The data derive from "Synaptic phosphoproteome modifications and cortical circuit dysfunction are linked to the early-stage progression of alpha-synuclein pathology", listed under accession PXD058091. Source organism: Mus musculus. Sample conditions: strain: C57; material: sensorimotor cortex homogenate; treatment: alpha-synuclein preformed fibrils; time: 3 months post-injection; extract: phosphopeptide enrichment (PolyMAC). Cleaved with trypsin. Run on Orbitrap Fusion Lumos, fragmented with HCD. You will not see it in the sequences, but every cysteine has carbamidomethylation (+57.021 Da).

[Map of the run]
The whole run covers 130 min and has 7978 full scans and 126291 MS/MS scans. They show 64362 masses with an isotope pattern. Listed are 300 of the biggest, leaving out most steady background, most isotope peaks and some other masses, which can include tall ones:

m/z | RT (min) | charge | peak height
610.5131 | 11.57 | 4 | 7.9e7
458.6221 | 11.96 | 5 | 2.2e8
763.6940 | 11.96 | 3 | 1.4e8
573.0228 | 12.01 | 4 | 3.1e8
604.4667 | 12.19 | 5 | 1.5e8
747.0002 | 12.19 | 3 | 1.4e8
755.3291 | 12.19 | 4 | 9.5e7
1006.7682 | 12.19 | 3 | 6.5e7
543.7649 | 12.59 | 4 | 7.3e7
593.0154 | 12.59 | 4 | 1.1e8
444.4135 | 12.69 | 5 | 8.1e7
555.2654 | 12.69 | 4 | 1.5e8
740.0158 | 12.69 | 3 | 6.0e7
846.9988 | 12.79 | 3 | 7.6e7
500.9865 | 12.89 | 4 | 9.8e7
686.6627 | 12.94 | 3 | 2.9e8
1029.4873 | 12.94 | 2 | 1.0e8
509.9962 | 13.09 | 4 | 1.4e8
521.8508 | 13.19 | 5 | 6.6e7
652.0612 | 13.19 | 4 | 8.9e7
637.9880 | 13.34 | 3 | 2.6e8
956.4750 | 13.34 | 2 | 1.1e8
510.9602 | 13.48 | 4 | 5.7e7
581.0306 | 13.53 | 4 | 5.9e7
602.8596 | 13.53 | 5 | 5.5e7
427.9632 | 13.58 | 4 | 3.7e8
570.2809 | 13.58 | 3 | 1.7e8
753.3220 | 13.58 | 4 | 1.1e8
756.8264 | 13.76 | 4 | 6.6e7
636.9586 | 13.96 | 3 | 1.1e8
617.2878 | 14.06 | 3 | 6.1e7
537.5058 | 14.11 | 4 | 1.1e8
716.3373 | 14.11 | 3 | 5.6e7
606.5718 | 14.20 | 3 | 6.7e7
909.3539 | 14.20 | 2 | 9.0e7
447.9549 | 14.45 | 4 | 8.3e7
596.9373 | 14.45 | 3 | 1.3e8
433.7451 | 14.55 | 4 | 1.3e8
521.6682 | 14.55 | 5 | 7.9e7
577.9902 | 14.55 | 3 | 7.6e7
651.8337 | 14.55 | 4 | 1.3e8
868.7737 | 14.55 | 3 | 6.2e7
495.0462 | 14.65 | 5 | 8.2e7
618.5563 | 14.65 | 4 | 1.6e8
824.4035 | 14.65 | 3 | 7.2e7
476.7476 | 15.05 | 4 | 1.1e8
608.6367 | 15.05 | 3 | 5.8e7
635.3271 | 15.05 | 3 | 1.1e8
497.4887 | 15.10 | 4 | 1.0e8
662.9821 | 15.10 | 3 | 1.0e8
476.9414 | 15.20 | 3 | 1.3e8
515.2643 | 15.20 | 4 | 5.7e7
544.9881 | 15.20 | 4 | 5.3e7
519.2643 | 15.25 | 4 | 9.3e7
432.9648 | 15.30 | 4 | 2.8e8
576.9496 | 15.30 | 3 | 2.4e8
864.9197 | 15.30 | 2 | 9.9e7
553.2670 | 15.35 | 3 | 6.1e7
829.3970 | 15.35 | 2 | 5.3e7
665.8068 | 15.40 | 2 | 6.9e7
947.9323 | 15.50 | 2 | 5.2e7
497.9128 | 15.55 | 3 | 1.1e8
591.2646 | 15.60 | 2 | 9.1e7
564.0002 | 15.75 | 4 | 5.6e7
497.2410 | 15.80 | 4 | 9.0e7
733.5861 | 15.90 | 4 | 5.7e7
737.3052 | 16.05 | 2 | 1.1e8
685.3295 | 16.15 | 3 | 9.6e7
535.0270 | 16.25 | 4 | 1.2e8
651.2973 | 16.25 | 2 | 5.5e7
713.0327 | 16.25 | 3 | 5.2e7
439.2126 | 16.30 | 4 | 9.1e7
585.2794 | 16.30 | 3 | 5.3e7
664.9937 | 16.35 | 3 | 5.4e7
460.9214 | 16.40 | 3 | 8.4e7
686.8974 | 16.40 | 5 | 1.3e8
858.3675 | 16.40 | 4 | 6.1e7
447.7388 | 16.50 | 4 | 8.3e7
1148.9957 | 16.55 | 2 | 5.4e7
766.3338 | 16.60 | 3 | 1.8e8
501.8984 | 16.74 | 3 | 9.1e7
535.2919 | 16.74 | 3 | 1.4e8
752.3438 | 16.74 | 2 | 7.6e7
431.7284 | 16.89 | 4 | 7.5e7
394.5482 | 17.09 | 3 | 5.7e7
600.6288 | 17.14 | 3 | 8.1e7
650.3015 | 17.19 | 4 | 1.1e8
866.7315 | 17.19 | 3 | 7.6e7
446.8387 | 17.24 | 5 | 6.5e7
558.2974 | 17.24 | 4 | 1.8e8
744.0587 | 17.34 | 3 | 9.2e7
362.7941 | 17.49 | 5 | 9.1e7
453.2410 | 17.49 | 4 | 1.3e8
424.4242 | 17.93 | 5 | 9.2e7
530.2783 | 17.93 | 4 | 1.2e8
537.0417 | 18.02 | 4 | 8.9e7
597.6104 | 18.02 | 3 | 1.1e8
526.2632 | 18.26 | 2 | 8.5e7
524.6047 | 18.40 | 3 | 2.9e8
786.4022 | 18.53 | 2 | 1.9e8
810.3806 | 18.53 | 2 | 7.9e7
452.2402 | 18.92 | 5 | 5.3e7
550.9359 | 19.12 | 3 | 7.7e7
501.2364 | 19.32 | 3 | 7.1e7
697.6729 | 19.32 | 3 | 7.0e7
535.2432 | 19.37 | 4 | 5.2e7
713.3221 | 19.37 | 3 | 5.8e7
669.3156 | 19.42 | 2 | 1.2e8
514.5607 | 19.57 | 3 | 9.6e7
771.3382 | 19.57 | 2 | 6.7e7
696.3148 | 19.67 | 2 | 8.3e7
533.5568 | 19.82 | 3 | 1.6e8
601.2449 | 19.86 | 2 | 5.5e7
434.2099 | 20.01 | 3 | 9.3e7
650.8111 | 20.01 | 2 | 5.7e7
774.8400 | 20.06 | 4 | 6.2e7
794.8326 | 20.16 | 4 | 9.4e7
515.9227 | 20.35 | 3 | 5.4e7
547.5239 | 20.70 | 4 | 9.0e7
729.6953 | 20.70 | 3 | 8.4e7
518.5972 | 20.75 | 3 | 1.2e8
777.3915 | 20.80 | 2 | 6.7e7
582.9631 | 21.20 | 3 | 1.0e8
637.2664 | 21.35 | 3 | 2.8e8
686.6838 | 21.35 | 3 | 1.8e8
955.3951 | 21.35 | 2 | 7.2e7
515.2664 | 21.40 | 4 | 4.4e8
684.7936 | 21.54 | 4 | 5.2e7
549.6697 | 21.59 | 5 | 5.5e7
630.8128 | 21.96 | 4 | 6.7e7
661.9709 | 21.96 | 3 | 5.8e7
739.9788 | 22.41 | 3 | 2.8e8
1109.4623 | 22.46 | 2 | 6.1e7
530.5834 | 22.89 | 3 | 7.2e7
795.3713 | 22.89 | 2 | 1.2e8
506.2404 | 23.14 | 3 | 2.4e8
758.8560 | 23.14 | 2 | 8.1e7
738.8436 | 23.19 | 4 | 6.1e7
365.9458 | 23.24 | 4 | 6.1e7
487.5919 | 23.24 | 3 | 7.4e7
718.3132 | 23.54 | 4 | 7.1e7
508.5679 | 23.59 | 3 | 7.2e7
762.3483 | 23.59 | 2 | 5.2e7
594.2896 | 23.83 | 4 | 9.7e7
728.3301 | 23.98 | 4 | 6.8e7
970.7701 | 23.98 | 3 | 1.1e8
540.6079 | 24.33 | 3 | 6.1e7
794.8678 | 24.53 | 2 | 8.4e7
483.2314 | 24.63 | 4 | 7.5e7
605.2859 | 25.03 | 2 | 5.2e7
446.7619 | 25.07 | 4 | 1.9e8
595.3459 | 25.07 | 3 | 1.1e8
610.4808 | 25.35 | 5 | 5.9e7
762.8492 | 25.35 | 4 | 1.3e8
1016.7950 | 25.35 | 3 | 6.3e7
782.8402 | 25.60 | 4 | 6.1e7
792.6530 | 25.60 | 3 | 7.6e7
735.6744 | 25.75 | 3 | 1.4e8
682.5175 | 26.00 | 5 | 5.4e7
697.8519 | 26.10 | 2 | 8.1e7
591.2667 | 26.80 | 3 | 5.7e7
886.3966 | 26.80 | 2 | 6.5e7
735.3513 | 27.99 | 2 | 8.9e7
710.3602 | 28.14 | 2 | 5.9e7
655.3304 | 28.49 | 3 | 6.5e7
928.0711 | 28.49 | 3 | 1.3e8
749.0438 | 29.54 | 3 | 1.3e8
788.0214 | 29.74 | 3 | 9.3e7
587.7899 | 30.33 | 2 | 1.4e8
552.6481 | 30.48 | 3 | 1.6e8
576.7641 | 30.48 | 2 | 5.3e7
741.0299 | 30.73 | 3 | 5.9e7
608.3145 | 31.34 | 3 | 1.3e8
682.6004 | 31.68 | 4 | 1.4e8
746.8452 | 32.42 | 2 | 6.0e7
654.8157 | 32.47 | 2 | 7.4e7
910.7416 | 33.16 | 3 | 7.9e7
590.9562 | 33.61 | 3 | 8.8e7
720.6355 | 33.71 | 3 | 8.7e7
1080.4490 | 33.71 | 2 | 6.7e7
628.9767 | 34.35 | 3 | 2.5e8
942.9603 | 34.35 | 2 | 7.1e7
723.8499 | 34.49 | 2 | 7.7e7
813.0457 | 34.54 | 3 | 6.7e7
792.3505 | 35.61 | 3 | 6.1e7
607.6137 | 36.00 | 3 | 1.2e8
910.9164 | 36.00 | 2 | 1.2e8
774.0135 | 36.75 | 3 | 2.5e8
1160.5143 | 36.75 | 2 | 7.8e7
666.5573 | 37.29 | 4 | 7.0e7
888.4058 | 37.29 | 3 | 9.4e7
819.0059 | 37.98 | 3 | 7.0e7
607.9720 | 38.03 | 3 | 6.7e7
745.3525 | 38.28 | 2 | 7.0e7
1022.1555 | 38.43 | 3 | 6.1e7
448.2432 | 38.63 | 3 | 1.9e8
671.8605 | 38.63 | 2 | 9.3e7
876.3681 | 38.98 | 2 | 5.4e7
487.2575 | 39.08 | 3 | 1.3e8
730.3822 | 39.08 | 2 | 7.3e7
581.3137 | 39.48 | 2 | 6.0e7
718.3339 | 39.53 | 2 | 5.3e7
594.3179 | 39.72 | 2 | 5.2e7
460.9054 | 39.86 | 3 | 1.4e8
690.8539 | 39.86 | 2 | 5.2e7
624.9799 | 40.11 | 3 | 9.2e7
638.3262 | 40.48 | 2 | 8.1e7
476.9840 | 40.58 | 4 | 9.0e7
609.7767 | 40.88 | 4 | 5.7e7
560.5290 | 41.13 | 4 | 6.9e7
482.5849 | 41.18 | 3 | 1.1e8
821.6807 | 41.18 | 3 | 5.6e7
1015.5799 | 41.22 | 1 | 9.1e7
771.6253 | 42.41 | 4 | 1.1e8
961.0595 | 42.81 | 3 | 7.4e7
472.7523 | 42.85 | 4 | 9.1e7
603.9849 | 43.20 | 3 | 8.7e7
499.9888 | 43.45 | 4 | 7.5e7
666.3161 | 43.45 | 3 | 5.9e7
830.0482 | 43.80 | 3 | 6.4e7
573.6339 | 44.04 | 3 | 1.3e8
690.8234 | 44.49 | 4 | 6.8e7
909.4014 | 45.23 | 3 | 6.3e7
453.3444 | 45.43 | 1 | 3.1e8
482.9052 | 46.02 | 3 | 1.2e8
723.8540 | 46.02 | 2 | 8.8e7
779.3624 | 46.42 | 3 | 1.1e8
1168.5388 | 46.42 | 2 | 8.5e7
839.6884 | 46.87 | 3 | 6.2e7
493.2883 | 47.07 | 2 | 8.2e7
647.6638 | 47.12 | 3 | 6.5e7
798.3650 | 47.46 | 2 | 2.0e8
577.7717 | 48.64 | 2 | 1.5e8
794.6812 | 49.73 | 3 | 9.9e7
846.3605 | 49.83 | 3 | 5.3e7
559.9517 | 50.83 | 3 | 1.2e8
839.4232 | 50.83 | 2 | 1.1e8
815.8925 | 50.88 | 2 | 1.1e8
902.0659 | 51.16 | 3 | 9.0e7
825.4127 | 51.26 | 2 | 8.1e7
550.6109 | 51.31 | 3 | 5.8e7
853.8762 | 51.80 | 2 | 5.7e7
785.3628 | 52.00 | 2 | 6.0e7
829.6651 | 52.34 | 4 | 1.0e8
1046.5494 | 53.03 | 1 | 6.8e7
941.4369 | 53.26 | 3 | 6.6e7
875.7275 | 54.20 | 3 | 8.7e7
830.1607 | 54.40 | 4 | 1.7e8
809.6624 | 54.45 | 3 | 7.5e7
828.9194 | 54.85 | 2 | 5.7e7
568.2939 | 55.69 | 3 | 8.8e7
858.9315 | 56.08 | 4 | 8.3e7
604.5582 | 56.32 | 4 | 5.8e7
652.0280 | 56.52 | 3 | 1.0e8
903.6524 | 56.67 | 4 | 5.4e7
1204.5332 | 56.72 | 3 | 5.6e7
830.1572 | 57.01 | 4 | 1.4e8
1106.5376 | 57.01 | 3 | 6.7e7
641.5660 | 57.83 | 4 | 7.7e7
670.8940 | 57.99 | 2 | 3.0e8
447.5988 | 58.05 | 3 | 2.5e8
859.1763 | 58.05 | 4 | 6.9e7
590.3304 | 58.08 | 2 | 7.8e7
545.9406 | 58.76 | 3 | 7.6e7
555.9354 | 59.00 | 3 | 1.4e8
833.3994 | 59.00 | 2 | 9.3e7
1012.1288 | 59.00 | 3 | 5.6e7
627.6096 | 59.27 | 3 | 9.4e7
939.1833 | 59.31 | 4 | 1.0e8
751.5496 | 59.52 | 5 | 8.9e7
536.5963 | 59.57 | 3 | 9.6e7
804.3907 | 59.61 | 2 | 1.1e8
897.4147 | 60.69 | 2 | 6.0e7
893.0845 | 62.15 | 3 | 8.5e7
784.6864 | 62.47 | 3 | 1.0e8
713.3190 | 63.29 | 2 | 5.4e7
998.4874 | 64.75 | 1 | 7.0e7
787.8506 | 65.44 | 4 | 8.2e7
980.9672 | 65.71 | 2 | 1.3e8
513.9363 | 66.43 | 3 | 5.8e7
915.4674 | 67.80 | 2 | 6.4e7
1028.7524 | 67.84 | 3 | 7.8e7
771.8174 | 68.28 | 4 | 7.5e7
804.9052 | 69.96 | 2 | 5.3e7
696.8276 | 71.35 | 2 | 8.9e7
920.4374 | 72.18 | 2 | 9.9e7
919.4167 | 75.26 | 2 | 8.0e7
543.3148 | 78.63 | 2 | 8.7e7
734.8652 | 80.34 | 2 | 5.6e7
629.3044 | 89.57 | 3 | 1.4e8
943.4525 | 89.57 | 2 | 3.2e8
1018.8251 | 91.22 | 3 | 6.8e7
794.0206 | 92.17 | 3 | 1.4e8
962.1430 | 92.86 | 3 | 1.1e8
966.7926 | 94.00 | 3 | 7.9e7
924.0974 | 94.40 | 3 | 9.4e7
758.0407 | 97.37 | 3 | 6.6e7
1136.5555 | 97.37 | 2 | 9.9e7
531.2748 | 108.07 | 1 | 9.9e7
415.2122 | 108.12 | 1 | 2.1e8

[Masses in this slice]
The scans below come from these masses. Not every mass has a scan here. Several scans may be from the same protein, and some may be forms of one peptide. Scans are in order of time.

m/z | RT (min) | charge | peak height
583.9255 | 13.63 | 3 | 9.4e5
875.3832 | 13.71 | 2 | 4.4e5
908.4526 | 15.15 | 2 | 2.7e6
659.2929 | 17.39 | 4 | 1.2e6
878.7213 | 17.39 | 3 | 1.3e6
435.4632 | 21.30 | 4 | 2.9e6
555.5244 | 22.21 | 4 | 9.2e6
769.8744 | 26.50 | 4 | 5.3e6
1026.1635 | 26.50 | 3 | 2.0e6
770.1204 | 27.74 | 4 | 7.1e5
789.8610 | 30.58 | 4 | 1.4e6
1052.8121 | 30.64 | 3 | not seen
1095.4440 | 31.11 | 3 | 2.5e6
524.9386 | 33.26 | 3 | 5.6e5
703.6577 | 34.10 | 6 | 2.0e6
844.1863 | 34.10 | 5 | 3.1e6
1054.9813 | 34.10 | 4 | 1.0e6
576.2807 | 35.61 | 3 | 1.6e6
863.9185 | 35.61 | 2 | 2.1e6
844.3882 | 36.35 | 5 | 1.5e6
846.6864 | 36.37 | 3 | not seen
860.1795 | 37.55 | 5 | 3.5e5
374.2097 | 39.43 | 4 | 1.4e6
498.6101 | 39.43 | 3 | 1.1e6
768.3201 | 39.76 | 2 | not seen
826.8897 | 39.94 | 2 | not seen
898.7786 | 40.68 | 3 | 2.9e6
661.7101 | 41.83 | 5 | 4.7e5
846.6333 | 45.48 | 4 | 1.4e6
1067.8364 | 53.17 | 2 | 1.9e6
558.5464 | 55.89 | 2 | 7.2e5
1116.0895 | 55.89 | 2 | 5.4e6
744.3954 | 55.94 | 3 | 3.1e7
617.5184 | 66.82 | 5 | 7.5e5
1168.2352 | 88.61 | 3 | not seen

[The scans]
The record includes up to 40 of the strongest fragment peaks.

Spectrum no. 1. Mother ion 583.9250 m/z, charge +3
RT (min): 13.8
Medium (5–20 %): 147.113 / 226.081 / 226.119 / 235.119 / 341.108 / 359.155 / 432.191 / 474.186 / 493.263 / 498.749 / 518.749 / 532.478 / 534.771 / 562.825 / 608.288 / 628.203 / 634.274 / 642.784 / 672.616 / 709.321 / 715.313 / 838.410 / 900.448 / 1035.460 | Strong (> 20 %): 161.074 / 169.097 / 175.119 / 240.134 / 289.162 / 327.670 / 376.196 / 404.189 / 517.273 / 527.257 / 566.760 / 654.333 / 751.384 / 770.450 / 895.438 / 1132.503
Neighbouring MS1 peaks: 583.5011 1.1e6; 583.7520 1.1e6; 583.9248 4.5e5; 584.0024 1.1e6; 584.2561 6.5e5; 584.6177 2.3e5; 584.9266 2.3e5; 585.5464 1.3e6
Interpretation: ENDMKPPDNTDSASTK, 90%
Protein: G protein-regulated inducer of neurite outgrowth 1 (Gprin1, Q3UNH4)
Assignments:
- y1, 147.113
- b2-18, 226.081
- b3-18, 341.108
- y5, 493.263
- y11^2, 566.760
- y6, 608.288
- b6, 715.313
- y10, 1035.460
- y11, 1132.503

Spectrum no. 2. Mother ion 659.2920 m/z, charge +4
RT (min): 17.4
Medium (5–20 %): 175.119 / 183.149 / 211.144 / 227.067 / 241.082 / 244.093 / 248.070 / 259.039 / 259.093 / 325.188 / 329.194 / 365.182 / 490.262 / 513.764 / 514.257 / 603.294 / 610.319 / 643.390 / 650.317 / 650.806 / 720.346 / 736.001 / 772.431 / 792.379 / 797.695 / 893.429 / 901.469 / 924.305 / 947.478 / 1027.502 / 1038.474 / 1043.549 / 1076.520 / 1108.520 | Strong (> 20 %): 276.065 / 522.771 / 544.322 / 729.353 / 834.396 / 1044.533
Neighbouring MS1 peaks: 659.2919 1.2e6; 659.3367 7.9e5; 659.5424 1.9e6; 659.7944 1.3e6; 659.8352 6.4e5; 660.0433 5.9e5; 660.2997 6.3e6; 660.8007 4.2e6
Interpretation: DQGEEEESSRQEAEEEEVSKPGR, 90%
Protein: ATP-binding cassette sub-family A member 7 (Abca7, Q91V24)
Assignments:
- y1, 175.119
- b2-17, 227.067
- b2, 244.093
- y3, 329.194
- y5, 544.322
- y6, 643.390
- y7, 772.431
- y21^3, 797.695
- y8, 901.469
- y18^2, 1038.474

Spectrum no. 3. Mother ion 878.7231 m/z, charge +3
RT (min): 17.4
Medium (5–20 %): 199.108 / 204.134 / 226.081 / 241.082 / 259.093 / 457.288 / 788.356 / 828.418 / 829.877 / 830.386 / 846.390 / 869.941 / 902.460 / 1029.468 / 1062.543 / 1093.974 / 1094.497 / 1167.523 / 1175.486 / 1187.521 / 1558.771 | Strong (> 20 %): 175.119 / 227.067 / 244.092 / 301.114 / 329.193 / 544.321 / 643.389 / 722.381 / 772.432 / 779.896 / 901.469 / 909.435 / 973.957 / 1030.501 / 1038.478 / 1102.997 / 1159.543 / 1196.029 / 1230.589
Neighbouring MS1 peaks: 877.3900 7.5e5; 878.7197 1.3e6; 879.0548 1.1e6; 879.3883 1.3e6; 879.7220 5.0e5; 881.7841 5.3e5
The same neutral mass as scan 2, at another charge and at about the same time. The peaks in common include that scan's b2, y1, y3, y5, y6, y7, y8 and y18^2.
Interpretation: DQGEEEESSRQEAEEEEVSKPGR, 99%
Protein: ATP-binding cassette sub-family A member 7 (Abca7, Q91V24)
Assignments:
- y1, 175.119
- b2-18, 226.081
- b2-17, 227.067
- int. EE-18, 241.082
- b2, 244.092
- int. EE, 259.093
- b3, 301.114
- y3, 329.193
- y4, 457.288
- y5, 544.321
- y6, 643.389
- y7, 772.432
- y8, 901.469
- y16^2, 909.435
- y17^2, 973.957
- y18-18^2, 1029.468
- y18^2, 1038.478
- y19^2, 1102.997
- y20^2, 1167.523
- y21-17^2, 1187.521
- y21^2, 1196.029
- y11, 1230.589

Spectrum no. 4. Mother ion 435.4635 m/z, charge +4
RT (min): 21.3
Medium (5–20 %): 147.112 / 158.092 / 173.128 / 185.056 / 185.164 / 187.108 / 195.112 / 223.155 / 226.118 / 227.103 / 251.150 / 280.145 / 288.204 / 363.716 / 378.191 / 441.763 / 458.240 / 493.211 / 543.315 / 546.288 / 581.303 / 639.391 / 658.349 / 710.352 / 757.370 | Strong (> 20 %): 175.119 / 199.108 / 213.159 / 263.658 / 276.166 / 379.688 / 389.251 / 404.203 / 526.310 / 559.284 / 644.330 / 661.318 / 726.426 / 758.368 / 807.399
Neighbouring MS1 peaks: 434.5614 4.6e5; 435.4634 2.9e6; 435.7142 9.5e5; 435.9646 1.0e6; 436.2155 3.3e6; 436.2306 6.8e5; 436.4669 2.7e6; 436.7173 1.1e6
Interpretation: DNHKDCSGVSLHLTR, 99%
Protein: Peptidyl-glycine alpha-amidating monooxygenase (Pam, P97467)
Assignments:
- y1-17, 158.092
- y1, 175.119
- int. VS, 187.108
- int. LH-28, 223.155
- int. LH, 251.150
- y4^2, 263.658
- y2, 276.166
- y6^2, 363.716
- y3, 389.251
- y8^2, 441.763
- y12^3, 458.240
- y4, 526.310
- y5, 639.391
- y6, 726.426

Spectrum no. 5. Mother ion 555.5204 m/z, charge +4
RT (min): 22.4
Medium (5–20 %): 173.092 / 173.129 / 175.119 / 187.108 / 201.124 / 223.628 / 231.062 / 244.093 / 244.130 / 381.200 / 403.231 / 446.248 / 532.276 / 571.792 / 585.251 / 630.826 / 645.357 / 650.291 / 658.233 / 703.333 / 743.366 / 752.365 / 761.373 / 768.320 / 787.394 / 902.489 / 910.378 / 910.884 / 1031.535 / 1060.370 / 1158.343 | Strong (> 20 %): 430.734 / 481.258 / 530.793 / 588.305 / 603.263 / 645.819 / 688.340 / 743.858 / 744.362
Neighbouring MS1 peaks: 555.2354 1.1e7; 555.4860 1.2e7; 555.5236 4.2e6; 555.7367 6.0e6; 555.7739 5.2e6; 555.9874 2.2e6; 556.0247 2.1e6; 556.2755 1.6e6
Interpretation: DKEETIQDTQEEKLEGGAAK, 90%
Protein: Band 4.1-like protein 2 (Epb41l2, O70318)
Assignments:
- y2-17, 201.124
- int. EGG, 244.093
- b2, 244.130
- y5, 403.231
- y6, 532.276
- y11-17^2, 571.792
- b5-18, 585.251
- b5, 603.263
- y12^2, 630.826
- y7, 645.357
- b11-18^2, 650.291
- y13^2, 688.340
- y14-18^2, 743.366
- y14-17^2, 743.858
- y14-17^2 iso1, 744.362
- y14^2, 752.365
- y9, 902.489
- y10, 1031.535

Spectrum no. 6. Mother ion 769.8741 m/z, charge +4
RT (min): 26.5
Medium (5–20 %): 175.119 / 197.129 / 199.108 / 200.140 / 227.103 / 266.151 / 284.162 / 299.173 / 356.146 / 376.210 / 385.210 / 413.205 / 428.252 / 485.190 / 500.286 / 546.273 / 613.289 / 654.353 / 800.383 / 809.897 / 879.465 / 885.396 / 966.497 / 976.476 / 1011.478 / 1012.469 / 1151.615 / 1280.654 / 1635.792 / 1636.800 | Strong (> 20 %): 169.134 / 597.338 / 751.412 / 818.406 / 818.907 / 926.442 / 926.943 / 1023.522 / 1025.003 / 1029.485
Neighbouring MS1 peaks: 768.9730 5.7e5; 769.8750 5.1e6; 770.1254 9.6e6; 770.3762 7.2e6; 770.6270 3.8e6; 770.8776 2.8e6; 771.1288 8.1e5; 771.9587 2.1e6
Interpretation: AKEVENEQTPVSEPEEEKGSQPGPPVER, 99%
Protein: Band 4.1-like protein 2 (Epb41l2, O70318)
Assignments:
- int. PV-28, 169.134
- y1, 175.119
- int. PV, 197.129
- int. TP, 199.108
- b2, 200.140
- int. EP, 227.103
- int. PVS-18, 266.151
- int. PVS, 284.162
- y5^2, 299.173
- int. EPE, 356.146
- y7^2, 376.210
- int. TPVS, 385.210
- int. PVSE, 413.205
- b4, 428.252
- int. EPEE, 485.190
- y4, 500.286
- y5, 597.338
- int. PEEEK, 613.289
- y6, 654.353
- y7, 751.412
- b7, 800.383
- y15-17^2, 809.897
- y15^2, 818.406
- y15^2 iso1, 818.907
- y8, 879.465
- y17^2, 926.442
- y17^2 iso1, 926.943
- y9, 966.497
- b9-18, 1011.478
- b9-17, 1012.469
- y10, 1023.522
- b9, 1029.485
- y11, 1151.615
- y12, 1280.654
- y15, 1635.792
- y15 iso1, 1636.800

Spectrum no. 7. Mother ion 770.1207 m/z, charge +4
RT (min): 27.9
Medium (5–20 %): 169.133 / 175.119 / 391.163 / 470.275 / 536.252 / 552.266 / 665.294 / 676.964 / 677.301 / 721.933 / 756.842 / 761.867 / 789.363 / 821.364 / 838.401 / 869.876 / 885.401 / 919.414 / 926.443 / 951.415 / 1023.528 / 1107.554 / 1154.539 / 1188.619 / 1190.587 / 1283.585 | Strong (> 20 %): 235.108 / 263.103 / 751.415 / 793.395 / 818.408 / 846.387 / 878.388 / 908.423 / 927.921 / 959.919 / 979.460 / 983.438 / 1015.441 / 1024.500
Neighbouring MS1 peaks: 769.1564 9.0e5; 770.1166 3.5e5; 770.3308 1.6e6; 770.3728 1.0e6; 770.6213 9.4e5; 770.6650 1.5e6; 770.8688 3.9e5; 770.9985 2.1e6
Interpretation: AKEVEN[Deamidated]EQTPVSEPEEEKGSQPGPPVER, 35%; or AKEVENEQTPVSEPEEEKGSQPGPPVER selected as M+1, 10%; or AKEVENEQ[Deamidated]TPVSEPEEEKGSQPGPPVER, 5%
Protein: Band 4.1-like protein 2 (Epb41l2, O70318), if the peptide is right
Assignments, taking the likeliest candidate:
- y1, 175.119
- y7, 751.415
- y15^2, 818.408
- y17^2, 926.443
- y10, 1023.528
- y19^2, 1024.500

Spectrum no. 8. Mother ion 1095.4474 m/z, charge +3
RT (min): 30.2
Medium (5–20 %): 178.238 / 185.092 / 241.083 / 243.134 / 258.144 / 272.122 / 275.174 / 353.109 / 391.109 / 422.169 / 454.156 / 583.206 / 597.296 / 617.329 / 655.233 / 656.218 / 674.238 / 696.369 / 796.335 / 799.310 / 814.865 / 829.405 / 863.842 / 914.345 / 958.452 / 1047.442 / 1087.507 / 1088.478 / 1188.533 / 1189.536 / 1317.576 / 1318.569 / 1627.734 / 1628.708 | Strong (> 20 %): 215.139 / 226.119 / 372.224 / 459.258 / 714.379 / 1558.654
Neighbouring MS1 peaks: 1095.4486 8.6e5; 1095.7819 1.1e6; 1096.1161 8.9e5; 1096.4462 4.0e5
Interpretation: ELVGDTGSQEGDNEQPS[Phospho]GSETEEDPSASPQK, 35%; or ELVGDTGS[Phospho]QEGDNEQPSGSETEEDPSASPQK, 20%; or ELVGDTGSQEGDNEQPSGS[Phospho]ETEEDPSASPQK, 20%; or ELVGDT[Phospho]GSQEGDNEQPSGSETEEDPSASPQK, 10%
The fragments leave the site open.
Protein: Small integral membrane protein 13 (Smim13, E9Q942)
Assignments, taking the likeliest candidate:
- int. PS, 185.092
- a2, 215.139
- int. QP, 226.119
- b2, 243.134
- y2-17, 258.144
- y2, 275.174
- y3, 372.224
- y4, 459.258
- b6-18, 597.296
- y6, 617.329
- y7-18, 696.369
- y7, 714.379
- y8, 829.405
- y9, 958.452
- y10, 1087.507
- y11, 1188.533
- y11 iso1, 1189.536
- y12, 1317.576
- y12 iso1, 1318.569
- y16-98, 1627.734

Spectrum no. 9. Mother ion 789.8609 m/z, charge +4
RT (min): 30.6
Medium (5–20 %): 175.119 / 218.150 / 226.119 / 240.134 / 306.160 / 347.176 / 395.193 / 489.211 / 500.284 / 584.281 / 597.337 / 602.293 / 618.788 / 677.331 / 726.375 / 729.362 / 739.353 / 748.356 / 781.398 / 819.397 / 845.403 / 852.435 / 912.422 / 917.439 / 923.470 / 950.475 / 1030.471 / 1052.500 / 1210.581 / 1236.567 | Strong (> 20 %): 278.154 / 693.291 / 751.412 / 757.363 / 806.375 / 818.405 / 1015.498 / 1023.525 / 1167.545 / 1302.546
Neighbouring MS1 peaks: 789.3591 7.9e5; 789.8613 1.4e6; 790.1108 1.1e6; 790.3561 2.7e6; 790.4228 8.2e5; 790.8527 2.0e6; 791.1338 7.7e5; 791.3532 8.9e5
Relative to scan 6, this peptide measures about 79.95 Da heavier. Recurring here: scan 6's y1, y4, y5, y7, y10 and y15^2.
Interpretation: AKEVENEQTPVS[Phospho]EPEEEKGSQPGPPVER, 85%; or AKEVENEQT[Phospho]PVSEPEEEKGSQPGPPVER, 5%
The fragments leave the site open.
Protein: Band 4.1-like protein 2 (Epb41l2, O70318)
Assignments, taking the likeliest candidate:
- y1, 175.119
- y4, 500.284
- y5, 597.337
- y7, 751.412
- y15^2, 818.405
- y17-98^2, 917.439
- y19-98^2, 1015.498
- y10, 1023.525

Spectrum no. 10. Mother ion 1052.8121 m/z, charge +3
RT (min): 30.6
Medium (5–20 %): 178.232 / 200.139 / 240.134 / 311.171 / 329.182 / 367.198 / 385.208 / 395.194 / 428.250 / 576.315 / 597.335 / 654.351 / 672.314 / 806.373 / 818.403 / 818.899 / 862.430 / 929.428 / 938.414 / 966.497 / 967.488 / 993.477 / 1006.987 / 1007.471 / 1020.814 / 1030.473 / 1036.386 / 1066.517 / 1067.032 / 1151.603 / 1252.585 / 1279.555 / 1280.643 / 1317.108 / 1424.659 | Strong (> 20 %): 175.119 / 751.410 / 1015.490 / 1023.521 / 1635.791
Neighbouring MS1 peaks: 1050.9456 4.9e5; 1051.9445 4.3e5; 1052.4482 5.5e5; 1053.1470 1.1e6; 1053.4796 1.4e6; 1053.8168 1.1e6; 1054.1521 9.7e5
The same neutral mass as scan 9, at another charge and at about the same time. Recurring here: scan 9's y1, y5, y7, y10 and y15^2.
Interpretation: AKEVENEQTPVS[Phospho]EPEEEKGSQPGPPVER, 75%; or AKEVENEQT[Phospho]PVSEPEEEKGSQPGPPVER, 15%
The fragments leave the site open.
Protein: Band 4.1-like protein 2 (Epb41l2, O70318)
Assignments, taking the likeliest candidate:
- y1, 175.119
- b2, 200.139
- b3-18, 311.171
- b3, 329.182
- y7-18^2, 367.198
- b4, 428.250
- y11^2, 576.315
- y5, 597.335
- y6, 654.351
- y7, 751.410
- y15^2, 818.403
- y15^2 iso1, 818.899
- y8-17, 862.430
- y9, 966.497
- y19-98^2, 1015.490
- y10, 1023.521
- y11, 1151.603
- y12, 1280.643
- y15, 1635.791

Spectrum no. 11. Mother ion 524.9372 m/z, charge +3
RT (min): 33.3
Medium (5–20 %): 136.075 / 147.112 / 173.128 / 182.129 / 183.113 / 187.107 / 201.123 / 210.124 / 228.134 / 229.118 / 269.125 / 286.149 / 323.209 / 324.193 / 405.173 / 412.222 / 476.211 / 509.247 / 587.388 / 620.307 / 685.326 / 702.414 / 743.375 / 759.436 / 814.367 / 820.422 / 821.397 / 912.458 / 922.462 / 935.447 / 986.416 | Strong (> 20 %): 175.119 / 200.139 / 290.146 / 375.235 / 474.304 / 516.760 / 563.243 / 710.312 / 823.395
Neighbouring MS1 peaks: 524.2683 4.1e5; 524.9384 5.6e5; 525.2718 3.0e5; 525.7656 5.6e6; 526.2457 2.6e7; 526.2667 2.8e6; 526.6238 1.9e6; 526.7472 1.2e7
Interpretation: ERPGSTGEGDLVSLR, 99%
Protein: G protein-regulated inducer of neurite outgrowth 1 (Gprin1, Q3UNH4)
Assignments:
- y1, 175.119
- b2-17, 269.125
- b2, 286.149
- y3, 375.235
- y4, 474.304
- b5-18, 509.247
- y5, 587.388
- b7, 685.326
- y6, 702.414
- y7, 759.436
- b8, 814.367
- b10, 986.416
Looks chimeric with: QVLFSADDR (2+, m/z 525.77): b2 228.134, y2 290.146, y3 405.173, y4 476.211, y5 563.243, y6 710.312, y7 823.395, y8 922.462

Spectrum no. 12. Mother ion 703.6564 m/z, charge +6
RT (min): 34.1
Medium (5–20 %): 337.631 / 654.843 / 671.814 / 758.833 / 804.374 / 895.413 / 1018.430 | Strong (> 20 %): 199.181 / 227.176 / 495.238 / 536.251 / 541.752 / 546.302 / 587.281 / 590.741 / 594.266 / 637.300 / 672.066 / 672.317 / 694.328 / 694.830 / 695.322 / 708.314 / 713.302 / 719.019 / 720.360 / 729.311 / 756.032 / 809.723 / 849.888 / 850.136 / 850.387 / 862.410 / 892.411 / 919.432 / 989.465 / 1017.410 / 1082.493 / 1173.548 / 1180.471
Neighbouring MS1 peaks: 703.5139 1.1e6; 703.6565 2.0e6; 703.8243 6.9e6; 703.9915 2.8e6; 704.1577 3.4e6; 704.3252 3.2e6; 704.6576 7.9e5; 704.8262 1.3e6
Interpretation: NPGSTNHIPFHEDSPCGSQNSSEHSVIKPSPGDSSGNLSR, 60%
Protein: WD repeat-containing protein 47 (Wdr47, Q8CGF6), if the peptide is right
Assignments:
- y10^2, 495.238
- y5, 546.302
- y12^2, 587.281
- int. PGSTNH, 594.266
- b7, 708.314
- y21^3, 719.019
- y7, 720.360
- b14-17^2, 758.833
- b8-17, 804.374
- y24^3, 809.723
- y9, 892.411
- y26^3, 895.413
- y10, 989.465
- y12, 1173.548

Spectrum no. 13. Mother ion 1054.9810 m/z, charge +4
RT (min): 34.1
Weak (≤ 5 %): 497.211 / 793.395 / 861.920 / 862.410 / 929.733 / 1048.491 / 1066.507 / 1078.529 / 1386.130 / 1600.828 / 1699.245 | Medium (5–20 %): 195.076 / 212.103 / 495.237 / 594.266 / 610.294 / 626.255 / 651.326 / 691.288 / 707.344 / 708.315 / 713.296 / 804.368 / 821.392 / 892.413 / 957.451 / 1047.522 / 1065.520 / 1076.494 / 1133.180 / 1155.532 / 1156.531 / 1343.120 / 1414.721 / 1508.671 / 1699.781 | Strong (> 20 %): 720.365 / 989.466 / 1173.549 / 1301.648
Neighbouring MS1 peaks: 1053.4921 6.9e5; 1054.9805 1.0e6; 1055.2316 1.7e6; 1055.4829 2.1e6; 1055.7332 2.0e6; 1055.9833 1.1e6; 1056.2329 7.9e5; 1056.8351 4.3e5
Interpretation: NPGSTNHIPFHEDSPCGSQNSSEHSVIKPSPGDSSGNLSR, 90%
Protein: WD repeat-containing protein 47 (Wdr47, Q8CGF6)
Assignments:
- b2-17, 195.076
- b2, 212.103
- y10^2, 495.237
- int. PGSTNH, 594.266
- int. PFHED, 626.255
- y13^2, 651.326
- y7, 720.365
- a8, 793.395
- b8-17, 804.368
- b8, 821.392
- y9, 892.413
- y10, 989.466
- b10-17, 1048.491
- b10, 1065.520
- y11, 1076.494
- y12-18, 1155.532
- y12-17, 1156.531
- y12, 1173.549
- y13, 1301.648
- y27^2, 1386.130
- y14, 1414.721
- y16, 1600.828

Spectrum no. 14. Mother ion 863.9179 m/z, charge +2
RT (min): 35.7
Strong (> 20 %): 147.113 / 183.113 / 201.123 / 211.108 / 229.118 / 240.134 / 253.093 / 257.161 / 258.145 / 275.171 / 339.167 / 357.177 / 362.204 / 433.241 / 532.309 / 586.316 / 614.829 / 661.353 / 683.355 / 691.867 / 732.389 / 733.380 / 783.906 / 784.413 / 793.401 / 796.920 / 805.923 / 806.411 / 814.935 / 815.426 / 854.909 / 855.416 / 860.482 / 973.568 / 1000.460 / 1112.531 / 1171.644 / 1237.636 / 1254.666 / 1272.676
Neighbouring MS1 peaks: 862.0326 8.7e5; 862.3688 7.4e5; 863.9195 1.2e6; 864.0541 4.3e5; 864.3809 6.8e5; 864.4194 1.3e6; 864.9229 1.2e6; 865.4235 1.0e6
Interpretation: EVQTS[Phospho]ELKAEVASQK, 98%
Protein: Band 4.1-like protein 2 (Epb41l2, O70318)
Assignments:
- y1, 147.113
- a2, 201.123
- b2-18, 211.108
- b2, 229.118
- y2-18, 257.161
- y2-17, 258.145
- y2, 275.171
- b3-18, 339.167
- b3, 357.177
- y3, 362.204
- y4, 433.241
- y5, 532.309
- y11-98^2, 586.316
- y6, 661.353
- y7, 732.389
- parent-98^2, 814.935
- parent-18^2, 854.909
- parent-18^2 iso1, 855.416
- y8, 860.482
- y9, 973.568
- y12-98, 1272.676

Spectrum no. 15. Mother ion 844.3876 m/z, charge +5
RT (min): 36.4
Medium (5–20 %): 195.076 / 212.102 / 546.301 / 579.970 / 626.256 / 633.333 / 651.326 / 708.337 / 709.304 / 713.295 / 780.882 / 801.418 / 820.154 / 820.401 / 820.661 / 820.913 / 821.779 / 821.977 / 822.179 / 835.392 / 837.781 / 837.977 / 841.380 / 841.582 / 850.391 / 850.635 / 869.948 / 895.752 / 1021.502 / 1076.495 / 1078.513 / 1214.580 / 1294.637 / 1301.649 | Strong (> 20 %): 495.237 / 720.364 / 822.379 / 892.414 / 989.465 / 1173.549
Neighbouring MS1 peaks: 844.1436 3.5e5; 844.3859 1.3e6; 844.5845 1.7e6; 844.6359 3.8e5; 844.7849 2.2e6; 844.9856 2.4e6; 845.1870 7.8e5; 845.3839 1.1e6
Interpretation: NPGSTN[Deamidated]HIPFHEDSPCGSQNSSEHSVIKPSPGDSSGNLSR, 40%; or NPGSTNHIPFHEDSPCGSQNSSEHSVIKPSPGDSSGNLSR selected as M+1, 20%; or NPGSTNHIPFHEDSPCGSQN[Deamidated]SSEHSVIKPSPGDSSGNLSR, 10%
Protein: WD repeat-containing protein 47 (Wdr47, Q8CGF6), if the peptide is right
Assignments, taking the likeliest candidate:
- b2-17, 195.076
- b2, 212.102
- y10^2, 495.237
- y5, 546.301
- y17^3, 579.970
- int. PFHED, 626.256
- y6, 633.333
- y13^2, 651.326
- int. PFHEDS, 713.295
- y7, 720.364
- b8, 822.379
- y8, 835.392
- y9, 892.414
- y10, 989.465
- y11, 1076.495
- y12, 1173.549
- y13, 1301.649

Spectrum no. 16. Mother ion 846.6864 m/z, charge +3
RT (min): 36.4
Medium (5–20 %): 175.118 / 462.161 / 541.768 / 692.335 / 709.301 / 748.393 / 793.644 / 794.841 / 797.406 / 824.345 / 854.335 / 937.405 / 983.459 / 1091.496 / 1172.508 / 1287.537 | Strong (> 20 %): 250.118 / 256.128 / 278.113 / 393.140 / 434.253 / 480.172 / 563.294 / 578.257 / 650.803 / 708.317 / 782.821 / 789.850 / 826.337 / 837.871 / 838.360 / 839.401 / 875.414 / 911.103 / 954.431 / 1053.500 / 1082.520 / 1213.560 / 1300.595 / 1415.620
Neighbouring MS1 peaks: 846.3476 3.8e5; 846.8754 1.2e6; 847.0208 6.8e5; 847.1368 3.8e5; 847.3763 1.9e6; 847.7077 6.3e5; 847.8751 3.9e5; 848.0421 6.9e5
Interpretation: VDCTASGAENSGS[Phospho]LGKVDMPCSSK selected as M+1, 20%; or VDCTAS[Phospho]GAENSGSLGKVDMPCSSK selected as M+1, 15%; or VDCT[Phospho]ASGAENSGSLGKVDMPCSSK selected as M+1, 10%; or VDCTASGAENS[Phospho]GSLGKVDMPCSSK selected as M+1, 10%
The fragments leave the site open.
Protein: G protein-regulated inducer of neurite outgrowth 1 (Gprin1, Q3UNH4), if the peptide is right
Assignments, taking the likeliest candidate:
- y5, 578.257
- y6, 709.301
- y10-17, 1091.496

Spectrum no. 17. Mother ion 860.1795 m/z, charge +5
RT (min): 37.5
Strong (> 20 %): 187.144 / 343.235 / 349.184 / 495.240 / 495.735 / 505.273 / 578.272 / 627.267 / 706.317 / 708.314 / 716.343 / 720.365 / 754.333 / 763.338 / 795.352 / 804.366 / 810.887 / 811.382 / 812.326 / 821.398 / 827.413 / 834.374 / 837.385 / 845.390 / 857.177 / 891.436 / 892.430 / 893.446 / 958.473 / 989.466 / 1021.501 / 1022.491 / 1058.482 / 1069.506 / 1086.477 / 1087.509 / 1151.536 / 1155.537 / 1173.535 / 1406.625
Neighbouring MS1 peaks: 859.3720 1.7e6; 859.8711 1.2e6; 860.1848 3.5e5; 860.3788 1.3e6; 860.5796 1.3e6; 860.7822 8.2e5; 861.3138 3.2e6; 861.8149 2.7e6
Against scan 13, this peptide measures about 79.97 Da heavier. The peaks in common include that scan's b8, y7, y9, y10 and y10^2.
Interpretation: NPGSTNHIPFHEDSPCGSQNSSEHSVIKPS[Phospho]PGDSSGNLSR, 60%
Protein: WD repeat-containing protein 47 (Wdr47, Q8CGF6), if the peptide is right
Assignments:
- y10^2, 495.240
- y12-98^2, 578.272
- y12^2, 627.267
- b7, 708.314
- y7, 720.365
- b8-17, 804.366
- b8, 821.398
- y9, 892.430
- y10, 989.466
- y11-98, 1058.482
- y12-98, 1155.537
- y22-17^2, 1173.535

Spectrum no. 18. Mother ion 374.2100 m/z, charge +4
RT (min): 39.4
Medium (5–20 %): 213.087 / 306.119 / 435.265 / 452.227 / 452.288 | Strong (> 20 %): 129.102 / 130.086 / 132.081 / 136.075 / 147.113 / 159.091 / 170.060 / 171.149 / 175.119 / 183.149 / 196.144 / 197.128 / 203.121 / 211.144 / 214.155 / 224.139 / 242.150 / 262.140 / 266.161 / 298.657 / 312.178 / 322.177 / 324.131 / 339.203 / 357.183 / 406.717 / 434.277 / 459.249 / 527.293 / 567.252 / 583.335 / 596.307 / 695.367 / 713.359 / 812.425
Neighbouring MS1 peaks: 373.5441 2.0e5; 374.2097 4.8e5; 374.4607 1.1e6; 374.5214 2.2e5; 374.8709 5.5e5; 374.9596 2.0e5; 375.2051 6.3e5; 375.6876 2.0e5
Interpretation: QLPLMVVGEHKDK, 99%
Protein: WD repeat-containing protein 47 (Wdr47, Q8CGF6)
Assignments:
- y1-18, 129.102
- y1-17, 130.086
- y1, 147.113
- int. LP-28, 183.149
- int. LP, 211.144
- a2, 214.155
- b2-18, 224.139
- b2, 242.150
- y2, 262.140
- int. HK, 266.161
- int. GEH-18, 306.119
- b3-17, 322.177
- int. GEH, 324.131
- b3, 339.203
- y6^2, 357.183
- y7^2, 406.717
- b4-18, 434.277
- b4-17, 435.265
- int. GEHK, 452.227
- b4, 452.288
- y4, 527.293
- y6, 713.359
- y7, 812.425

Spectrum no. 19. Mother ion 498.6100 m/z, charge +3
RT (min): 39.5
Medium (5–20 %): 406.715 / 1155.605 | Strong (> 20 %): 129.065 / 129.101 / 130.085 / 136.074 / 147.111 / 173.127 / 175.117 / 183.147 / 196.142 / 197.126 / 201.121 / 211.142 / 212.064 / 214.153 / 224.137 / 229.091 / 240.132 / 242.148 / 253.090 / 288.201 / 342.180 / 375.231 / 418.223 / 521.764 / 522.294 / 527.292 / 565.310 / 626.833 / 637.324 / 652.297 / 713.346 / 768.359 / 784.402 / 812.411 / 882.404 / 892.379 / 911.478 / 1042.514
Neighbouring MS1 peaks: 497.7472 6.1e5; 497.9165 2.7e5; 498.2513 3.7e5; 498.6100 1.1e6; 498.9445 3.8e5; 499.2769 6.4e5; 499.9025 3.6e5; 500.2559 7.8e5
The same neutral mass as scan 18, at another charge and at about the same time. Shared peaks include that scan's b2, y1, y4, y6, y7 and y7^2.
Interpretation: QLPLMVVGEHKDK, 99%
Protein: WD repeat-containing protein 47 (Wdr47, Q8CGF6)
Assignments:
- y1-18, 129.101
- y1-17, 130.085
- y1, 147.111
- a2, 214.153
- b2-18, 224.137
- b2, 242.148
- int. PLM, 342.180
- y7^2, 406.715
- y11^3, 418.223
- y9^2, 521.764
- y4, 527.292
- b5-18, 565.310
- y11^2, 626.833
- y6, 713.346
- y7, 812.411
- y8, 911.478
- y9, 1042.514
- y10, 1155.605
Looks chimeric with: NNMDFSIR (2+, m/z 498.73): y1 175.117, b2 229.091, y2 288.201, y3 375.231, y4 522.294, y5 637.324, y6 768.359, y7 882.404

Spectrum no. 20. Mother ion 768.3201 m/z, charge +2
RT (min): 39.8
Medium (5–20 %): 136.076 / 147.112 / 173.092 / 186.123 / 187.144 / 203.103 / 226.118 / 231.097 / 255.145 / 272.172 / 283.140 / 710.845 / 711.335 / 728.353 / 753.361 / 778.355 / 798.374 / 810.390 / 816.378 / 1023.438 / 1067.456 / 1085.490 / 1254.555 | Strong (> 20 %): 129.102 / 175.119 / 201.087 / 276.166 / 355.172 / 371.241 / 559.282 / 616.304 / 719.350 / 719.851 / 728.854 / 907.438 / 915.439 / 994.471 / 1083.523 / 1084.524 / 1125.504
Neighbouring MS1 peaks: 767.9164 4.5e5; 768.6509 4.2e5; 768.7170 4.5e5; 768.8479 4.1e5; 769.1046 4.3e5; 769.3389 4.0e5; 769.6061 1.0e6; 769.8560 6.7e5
Interpretation: GKEM[Oxidation]S[Phospho]PGHGPGETR, 99%
Protein: Band 4.1-like protein 2 (Epb41l2, O70318)
Assignments:
- y1, 175.119
- b2, 186.123
- y2, 276.166
- y5, 559.282
- y6, 616.304
- y7, 753.361
- y8, 810.390
- y9, 907.438

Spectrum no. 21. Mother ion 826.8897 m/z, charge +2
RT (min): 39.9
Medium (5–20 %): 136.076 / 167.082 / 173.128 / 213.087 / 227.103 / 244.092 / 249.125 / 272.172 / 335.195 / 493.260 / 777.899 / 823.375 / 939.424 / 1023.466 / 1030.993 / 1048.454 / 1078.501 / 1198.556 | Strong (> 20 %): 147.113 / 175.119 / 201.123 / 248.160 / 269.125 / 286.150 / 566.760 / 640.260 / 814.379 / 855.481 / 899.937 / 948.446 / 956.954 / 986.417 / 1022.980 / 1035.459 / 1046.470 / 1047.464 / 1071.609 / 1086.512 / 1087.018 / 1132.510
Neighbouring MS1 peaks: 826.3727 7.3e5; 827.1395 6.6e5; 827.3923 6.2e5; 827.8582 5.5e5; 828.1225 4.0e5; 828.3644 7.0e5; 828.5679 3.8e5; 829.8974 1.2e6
Compared with scan 11, this peptide measures about 79.98 Da heavier. Recurring here: scan 11's b2, b10 and y1.
Interpretation: ERPGSTGEGDLVS[Phospho]LR, 90%
Protein: G protein-regulated inducer of neurite outgrowth 1 (Gprin1, Q3UNH4)
Assignments:
- y1, 175.119
- int. GEG, 244.092
- b2-17, 269.125
- b2, 286.150
- parent-98^2, 777.899
- b10, 986.417

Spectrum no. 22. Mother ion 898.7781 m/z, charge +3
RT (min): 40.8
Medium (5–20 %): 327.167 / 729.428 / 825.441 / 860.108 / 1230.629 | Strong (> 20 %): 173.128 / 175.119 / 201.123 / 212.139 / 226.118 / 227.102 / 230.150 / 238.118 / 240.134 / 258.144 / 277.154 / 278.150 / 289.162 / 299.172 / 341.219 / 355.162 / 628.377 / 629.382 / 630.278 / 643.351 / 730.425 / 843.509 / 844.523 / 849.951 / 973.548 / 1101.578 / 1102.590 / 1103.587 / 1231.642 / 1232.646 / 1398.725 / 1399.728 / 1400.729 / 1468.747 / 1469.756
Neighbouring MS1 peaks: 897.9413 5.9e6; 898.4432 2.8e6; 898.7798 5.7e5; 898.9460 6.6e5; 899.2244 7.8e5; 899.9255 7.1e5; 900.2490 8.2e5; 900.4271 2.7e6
Interpretation: no peptide assigned

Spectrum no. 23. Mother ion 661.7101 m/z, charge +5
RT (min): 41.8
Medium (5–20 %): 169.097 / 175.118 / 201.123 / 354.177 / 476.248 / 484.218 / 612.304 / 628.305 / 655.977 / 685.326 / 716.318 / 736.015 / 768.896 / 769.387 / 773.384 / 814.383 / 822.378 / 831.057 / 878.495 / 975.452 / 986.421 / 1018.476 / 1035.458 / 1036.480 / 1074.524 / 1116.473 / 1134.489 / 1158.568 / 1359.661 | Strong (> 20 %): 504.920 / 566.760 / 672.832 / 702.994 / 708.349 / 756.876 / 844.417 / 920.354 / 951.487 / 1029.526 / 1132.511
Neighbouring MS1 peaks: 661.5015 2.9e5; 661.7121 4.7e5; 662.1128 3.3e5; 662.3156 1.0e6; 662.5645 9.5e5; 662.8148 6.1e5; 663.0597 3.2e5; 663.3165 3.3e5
Against scan 1, this peptide measures about 1554.76 Da heavier. The peaks in common include scan 1's y10, y11 and y11^2.
Interpretation: ERPGSTGEGDLVSLREN[Deamidated]DMKPPDNTDSASTK, 60%; or ERPGSTGEGDLVSLRENDMKPPDNTDSASTK selected as M+1, 10%; or ERPGSTGEGDLVSLR[Deamidated]ENDMKPPDNTDSASTK, 5%
Protein: G protein-regulated inducer of neurite outgrowth 1 (Gprin1, Q3UNH4), if the peptide is right
Assignments, taking the likeliest candidate:
- y11^2, 566.760
- b6, 628.305
- b7, 685.326
- y19^3, 702.994
- y20^3, 736.015
- b15-18^2, 768.896
- b15-17^2, 769.387
- y23^3, 831.057
- b10, 986.421
- y10, 1035.458
- y11, 1132.511

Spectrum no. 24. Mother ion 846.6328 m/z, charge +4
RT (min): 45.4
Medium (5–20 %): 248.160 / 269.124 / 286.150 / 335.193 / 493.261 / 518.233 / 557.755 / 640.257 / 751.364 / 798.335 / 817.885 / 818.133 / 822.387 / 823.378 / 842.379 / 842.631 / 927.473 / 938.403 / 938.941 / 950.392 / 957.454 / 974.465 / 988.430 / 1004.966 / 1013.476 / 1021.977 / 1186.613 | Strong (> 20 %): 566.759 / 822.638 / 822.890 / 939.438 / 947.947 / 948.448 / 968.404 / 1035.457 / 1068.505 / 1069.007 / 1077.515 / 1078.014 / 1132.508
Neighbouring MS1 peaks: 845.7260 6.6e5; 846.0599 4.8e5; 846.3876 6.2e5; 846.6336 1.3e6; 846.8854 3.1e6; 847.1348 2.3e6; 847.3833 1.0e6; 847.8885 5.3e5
Relative to scan 1, the neutral mass is about 1633.75 Da heavier. Recurring here: that scan's y5, y10, y11 and y11^2.
Interpretation: ERPGS[Phospho]TGEGDLVSLRENDMKPPDNTDSASTK, 55%; or ERPGST[Phospho]GEGDLVSLRENDMKPPDNTDSASTK, 30%; or ERPGSTGEGDLVS[Phospho]LRENDMKPPDNTDSASTK, 5%
The fragments leave the site open.
Protein: G protein-regulated inducer of neurite outgrowth 1 (Gprin1, Q3UNH4)
Assignments, taking the likeliest candidate:
- y2, 248.160
- b2-17, 269.124
- b2, 286.150
- y3, 335.193
- y5, 493.261
- y10^2, 518.233
- y11-18^2, 557.755
- y11^2, 566.759
- int. PPDNTD, 640.257
- b15^2, 817.885
- y8, 823.378
- parent-17^4, 842.379
- parent-17^4 iso1, 842.631
- y9, 938.403
- b18-98^2, 947.947
- b18-98^2 iso1, 948.448
- b10-98, 968.404
- b18-17^2, 988.430
- b19-98^2, 1013.476
- y10, 1035.457
- b20-98^2, 1077.515
- b20-98^2 iso1, 1078.014
- y11, 1132.508

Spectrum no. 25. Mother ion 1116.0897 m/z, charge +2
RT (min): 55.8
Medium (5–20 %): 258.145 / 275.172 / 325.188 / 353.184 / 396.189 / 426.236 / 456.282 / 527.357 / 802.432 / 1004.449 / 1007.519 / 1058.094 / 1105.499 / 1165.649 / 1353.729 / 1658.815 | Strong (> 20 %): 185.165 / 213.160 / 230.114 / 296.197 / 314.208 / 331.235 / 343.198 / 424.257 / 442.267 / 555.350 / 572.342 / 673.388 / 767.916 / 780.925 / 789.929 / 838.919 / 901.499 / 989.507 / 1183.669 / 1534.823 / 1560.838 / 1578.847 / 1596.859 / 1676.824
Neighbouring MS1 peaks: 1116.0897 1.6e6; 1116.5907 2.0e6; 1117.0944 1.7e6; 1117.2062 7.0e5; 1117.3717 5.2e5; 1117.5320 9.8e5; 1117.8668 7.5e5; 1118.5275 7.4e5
Interpretation: VITQIPGATS[Phospho]PGKVETPSLQK, 90%; or VITQIPGAT[Phospho]SPGKVETPSLQK, 5%
The fragments leave the site open.
Protein: G protein-regulated inducer of neurite outgrowth 1 (Gprin1, Q3UNH4)
Assignments, taking the likeliest candidate:
- a2, 185.165
- b2, 213.160
- int. TQ, 230.114
- y2-17, 258.145
- y2, 275.172
- b3-18, 296.197
- b3, 314.208
- int. ITQ-18, 325.188
- int. ITQ, 343.198
- b4-18, 424.257
- int. PSLQ, 426.236
- b4, 442.267
- int. ITQI, 456.282
- a5, 527.357
- b5, 555.350
- y5, 572.342
- y6, 673.388
- y16-98^2, 789.929
- y7, 802.432
- y16^2, 838.919
- y8, 901.499
- y11-18, 1165.649
- y11, 1183.669
- y13-98, 1353.729
- y16-98, 1578.847
- y16-18, 1658.815
- y16, 1676.824

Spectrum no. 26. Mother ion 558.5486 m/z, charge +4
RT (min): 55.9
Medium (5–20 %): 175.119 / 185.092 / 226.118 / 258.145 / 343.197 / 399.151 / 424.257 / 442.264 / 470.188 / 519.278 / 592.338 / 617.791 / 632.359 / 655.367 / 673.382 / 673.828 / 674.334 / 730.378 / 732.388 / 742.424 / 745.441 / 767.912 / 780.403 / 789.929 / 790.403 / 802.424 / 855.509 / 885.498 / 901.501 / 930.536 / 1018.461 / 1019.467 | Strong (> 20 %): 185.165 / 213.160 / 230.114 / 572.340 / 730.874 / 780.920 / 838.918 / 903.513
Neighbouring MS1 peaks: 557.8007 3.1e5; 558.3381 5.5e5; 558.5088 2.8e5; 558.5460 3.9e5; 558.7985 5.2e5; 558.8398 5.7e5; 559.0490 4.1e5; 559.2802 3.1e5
Same neutral mass as scan 25, in a different charge state and at about the same time. The peaks in common include scan 25's b2, b4, y5, y6, y7, y8 and y16^2.
Interpretation: VITQIPGATS[Phospho]PGKVETPSLQK, 75%; or VITQIPGAT[Phospho]SPGKVETPSLQK, 15%
The fragments leave the site open.
Protein: G protein-regulated inducer of neurite outgrowth 1 (Gprin1, Q3UNH4)
Assignments, taking the likeliest candidate:
- int. PS, 185.092
- a2, 185.165
- b2, 213.160
- int. PGA, 226.118
- int. TQ, 230.114
- y2-17, 258.145
- int. ITQ, 343.197
- b4-18, 424.257
- b4, 442.264
- y5, 572.340
- y11^2, 592.338
- y6, 673.382
- y16-98^2, 789.929
- y7, 802.424
- y16^2, 838.918
- y8, 901.501
Looks chimeric with: VIGTLLGTVDK (2+, m/z 558.34): y5 519.278, y6 632.359, y7 745.441, y9 903.513

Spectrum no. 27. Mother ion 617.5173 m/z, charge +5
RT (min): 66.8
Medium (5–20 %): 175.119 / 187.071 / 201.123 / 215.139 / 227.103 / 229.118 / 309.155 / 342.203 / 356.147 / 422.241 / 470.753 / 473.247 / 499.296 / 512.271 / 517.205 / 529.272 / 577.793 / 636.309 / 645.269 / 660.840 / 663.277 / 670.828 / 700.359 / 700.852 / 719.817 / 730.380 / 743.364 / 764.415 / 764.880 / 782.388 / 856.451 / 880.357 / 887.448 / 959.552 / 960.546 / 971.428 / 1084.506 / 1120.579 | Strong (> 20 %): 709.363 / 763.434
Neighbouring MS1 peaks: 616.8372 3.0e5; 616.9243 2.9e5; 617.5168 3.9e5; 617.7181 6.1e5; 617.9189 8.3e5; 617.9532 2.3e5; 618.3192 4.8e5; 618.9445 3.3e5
Interpretation: GAGEGYQPPNIILDIQPGGNHVIEDSHKK, 90%
Protein: Prolyl endopeptidase-like (Prepl, Q8C167)
Assignments:
- int. GE, 187.071
- int. LD-28, 201.123
- int. LD, 229.118
- int. PPN, 309.155
- int. ILD, 342.203
- int. PPNI, 422.241
- y13^3, 473.247
- y4, 499.296
- b6-18, 517.205
- b7-18, 645.269
- y12^2, 660.840
- b7, 663.277
- y13-18^2, 700.359
- y13-17^2, 700.852
- y13^2, 709.363
- y6, 743.364
- y14-17^2, 764.880
- y7, 856.451
- y16^2, 887.448
- b10, 971.428
- b11, 1084.506

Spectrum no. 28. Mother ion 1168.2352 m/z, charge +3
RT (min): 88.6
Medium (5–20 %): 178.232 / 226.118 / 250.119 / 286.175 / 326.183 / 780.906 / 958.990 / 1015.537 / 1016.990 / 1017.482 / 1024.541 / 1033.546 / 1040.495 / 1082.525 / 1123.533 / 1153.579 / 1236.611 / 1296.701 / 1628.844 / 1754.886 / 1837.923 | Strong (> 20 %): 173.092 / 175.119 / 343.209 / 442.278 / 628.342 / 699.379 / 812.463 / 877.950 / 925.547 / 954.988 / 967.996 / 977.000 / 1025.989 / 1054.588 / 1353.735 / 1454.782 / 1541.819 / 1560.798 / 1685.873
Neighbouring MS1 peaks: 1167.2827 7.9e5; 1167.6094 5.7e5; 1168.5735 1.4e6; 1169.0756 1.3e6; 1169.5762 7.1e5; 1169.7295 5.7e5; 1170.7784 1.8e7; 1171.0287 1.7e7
Interpretation: SLDGAPIGVVDQS[Phospho]PPGEGSVPGPGVISYTTIQDGR, 35%; or S[Phospho]LDGAPIGVVDQSPPGEGSVPGPGVISYTTIQDGR, 25%; or S[Phospho]GSRDSTPSRPTQQPLSRPMQSPGRNSISPGR selected as M+1, 10%
Protein: Band 4.1-like protein 2 (Epb41l2, O70318), if the peptide is right
Assignments, taking the likeliest candidate:
- y1, 175.119
- y15^2, 780.906
- b11, 1024.541
- y9, 1040.495
- y10, 1153.579
- y15, 1560.798

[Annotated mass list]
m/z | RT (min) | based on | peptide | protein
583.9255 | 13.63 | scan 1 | ENDMKPPDNTDSASTK | Gprin1
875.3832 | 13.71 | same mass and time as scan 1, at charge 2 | ENDMKPPDNTDSASTK | Gprin1
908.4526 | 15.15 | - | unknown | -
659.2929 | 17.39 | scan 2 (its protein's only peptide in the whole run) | DQGEEEESSRQEAEEEEVSKPGR | Abca7 (rests on one peptide)
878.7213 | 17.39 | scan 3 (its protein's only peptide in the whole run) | DQGEEEESSRQEAEEEEVSKPGR | Abca7 (rests on one peptide)
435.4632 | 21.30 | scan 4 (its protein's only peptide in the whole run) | DNHKDCSGVSLHLTR | Pam (rests on one peptide)
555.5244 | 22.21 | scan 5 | DKEETIQDTQEEKLEGGAAK | Epb41l2
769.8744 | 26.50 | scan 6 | AKEVENEQTPVSEPEEEKGSQPGPPVER | Epb41l2
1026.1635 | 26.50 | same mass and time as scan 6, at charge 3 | AKEVENEQTPVSEPEEEKGSQPGPPVER | Epb41l2
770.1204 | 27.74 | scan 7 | AKEVEN[Deamidated]EQTPVSEPEEEKGSQPGPPVER (only a guess) | Epb41l2, if the peptide is right
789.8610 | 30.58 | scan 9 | AKEVENEQTPVS[Phospho]EPEEEKGSQPGPPVER (site uncertain) | Epb41l2
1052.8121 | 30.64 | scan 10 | AKEVENEQTPVS[Phospho]EPEEEKGSQPGPPVER (site uncertain) | Epb41l2
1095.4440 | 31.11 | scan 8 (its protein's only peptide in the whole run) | ELVGDTGSQEGDNEQPS[Phospho]GSETEEDPSASPQK (site uncertain) | Smim13 (rests on one peptide)
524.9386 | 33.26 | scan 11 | ERPGSTGEGDLVSLR | Gprin1
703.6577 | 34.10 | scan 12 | NPGSTNHIPFHEDSPCGSQNSSEHSVIKPSPGDSSGNLSR (uncertain) | Wdr47, if the peptide is right
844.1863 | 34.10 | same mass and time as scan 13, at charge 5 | NPGSTNHIPFHEDSPCGSQNSSEHSVIKPSPGDSSGNLSR | Wdr47
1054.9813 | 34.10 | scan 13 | NPGSTNHIPFHEDSPCGSQNSSEHSVIKPSPGDSSGNLSR | Wdr47
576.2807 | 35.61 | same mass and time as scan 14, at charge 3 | EVQTS[Phospho]ELKAEVASQK | Epb41l2
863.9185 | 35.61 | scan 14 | EVQTS[Phospho]ELKAEVASQK | Epb41l2
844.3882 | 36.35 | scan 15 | NPGSTN[Deamidated]HIPFHEDSPCGSQNSSEHSVIKPSPGDSSGNLSR (only a guess) | Wdr47, if the peptide is right
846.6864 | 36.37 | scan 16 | VDCTASGAENSGS[Phospho]LGKVDMPCSSK selected as M+1 (only a guess) | Gprin1, if the peptide is right
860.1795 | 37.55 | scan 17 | NPGSTNHIPFHEDSPCGSQNSSEHSVIKPS[Phospho]PGDSSGNLSR (uncertain) | Wdr47, if the peptide is right
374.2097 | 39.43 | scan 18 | QLPLMVVGEHKDK | Wdr47
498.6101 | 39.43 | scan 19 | QLPLMVVGEHKDK | Wdr47
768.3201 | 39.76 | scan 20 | GKEM[Oxidation]S[Phospho]PGHGPGETR | Epb41l2
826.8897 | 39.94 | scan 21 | ERPGSTGEGDLVS[Phospho]LR | Gprin1
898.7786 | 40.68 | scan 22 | unknown | -
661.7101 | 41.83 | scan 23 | ERPGSTGEGDLVSLREN[Deamidated]DMKPPDNTDSASTK (uncertain) | Gprin1, if the peptide is right
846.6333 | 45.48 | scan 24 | ERPGS[Phospho]TGEGDLVSLRENDMKPPDNTDSASTK (site uncertain) | Gprin1
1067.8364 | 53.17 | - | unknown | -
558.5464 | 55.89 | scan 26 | VITQIPGATS[Phospho]PGKVETPSLQK (site uncertain) | Gprin1
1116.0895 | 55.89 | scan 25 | VITQIPGATS[Phospho]PGKVETPSLQK (site uncertain) | Gprin1
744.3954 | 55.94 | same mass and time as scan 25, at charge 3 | VITQIPGATS[Phospho]PGKVETPSLQK (site uncertain) | Gprin1
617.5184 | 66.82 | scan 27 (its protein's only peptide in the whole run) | GAGEGYQPPNIILDIQPGGNHVIEDSHKK | Prepl (rests on one peptide)
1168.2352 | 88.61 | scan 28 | SLDGAPIGVVDQS[Phospho]PPGEGSVPGPGVISYTTIQDGR (only a guess) | Epb41l2, if the peptide is right

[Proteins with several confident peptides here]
- Scans 1, 11, 21, 24, 25 and 26: 4 peptides of G protein-regulated inducer of neurite outgrowth 1 (Gprin1, Q3UNH4). These scans cover residues 215-245 and 567-587 of its 932 residues. Scans 16 and 23 may belong here too.
- Scans 5, 6, 9, 10, 14 and 20: 4 peptides of Band 4.1-like protein 2 (Epb41l2, O70318). These scans cover residues 27-54, 165-184, 189-203 and 694-707 of its 988 residues. Scans 7 and 28 may belong here too.
- Scans 13, 18 and 19: 2 peptides of WD repeat-containing protein 47 (Wdr47, Q8CGF6). These scans cover residues 546-585 and 879-891 of its 920 residues. Scans 12, 15 and 17 may belong here too.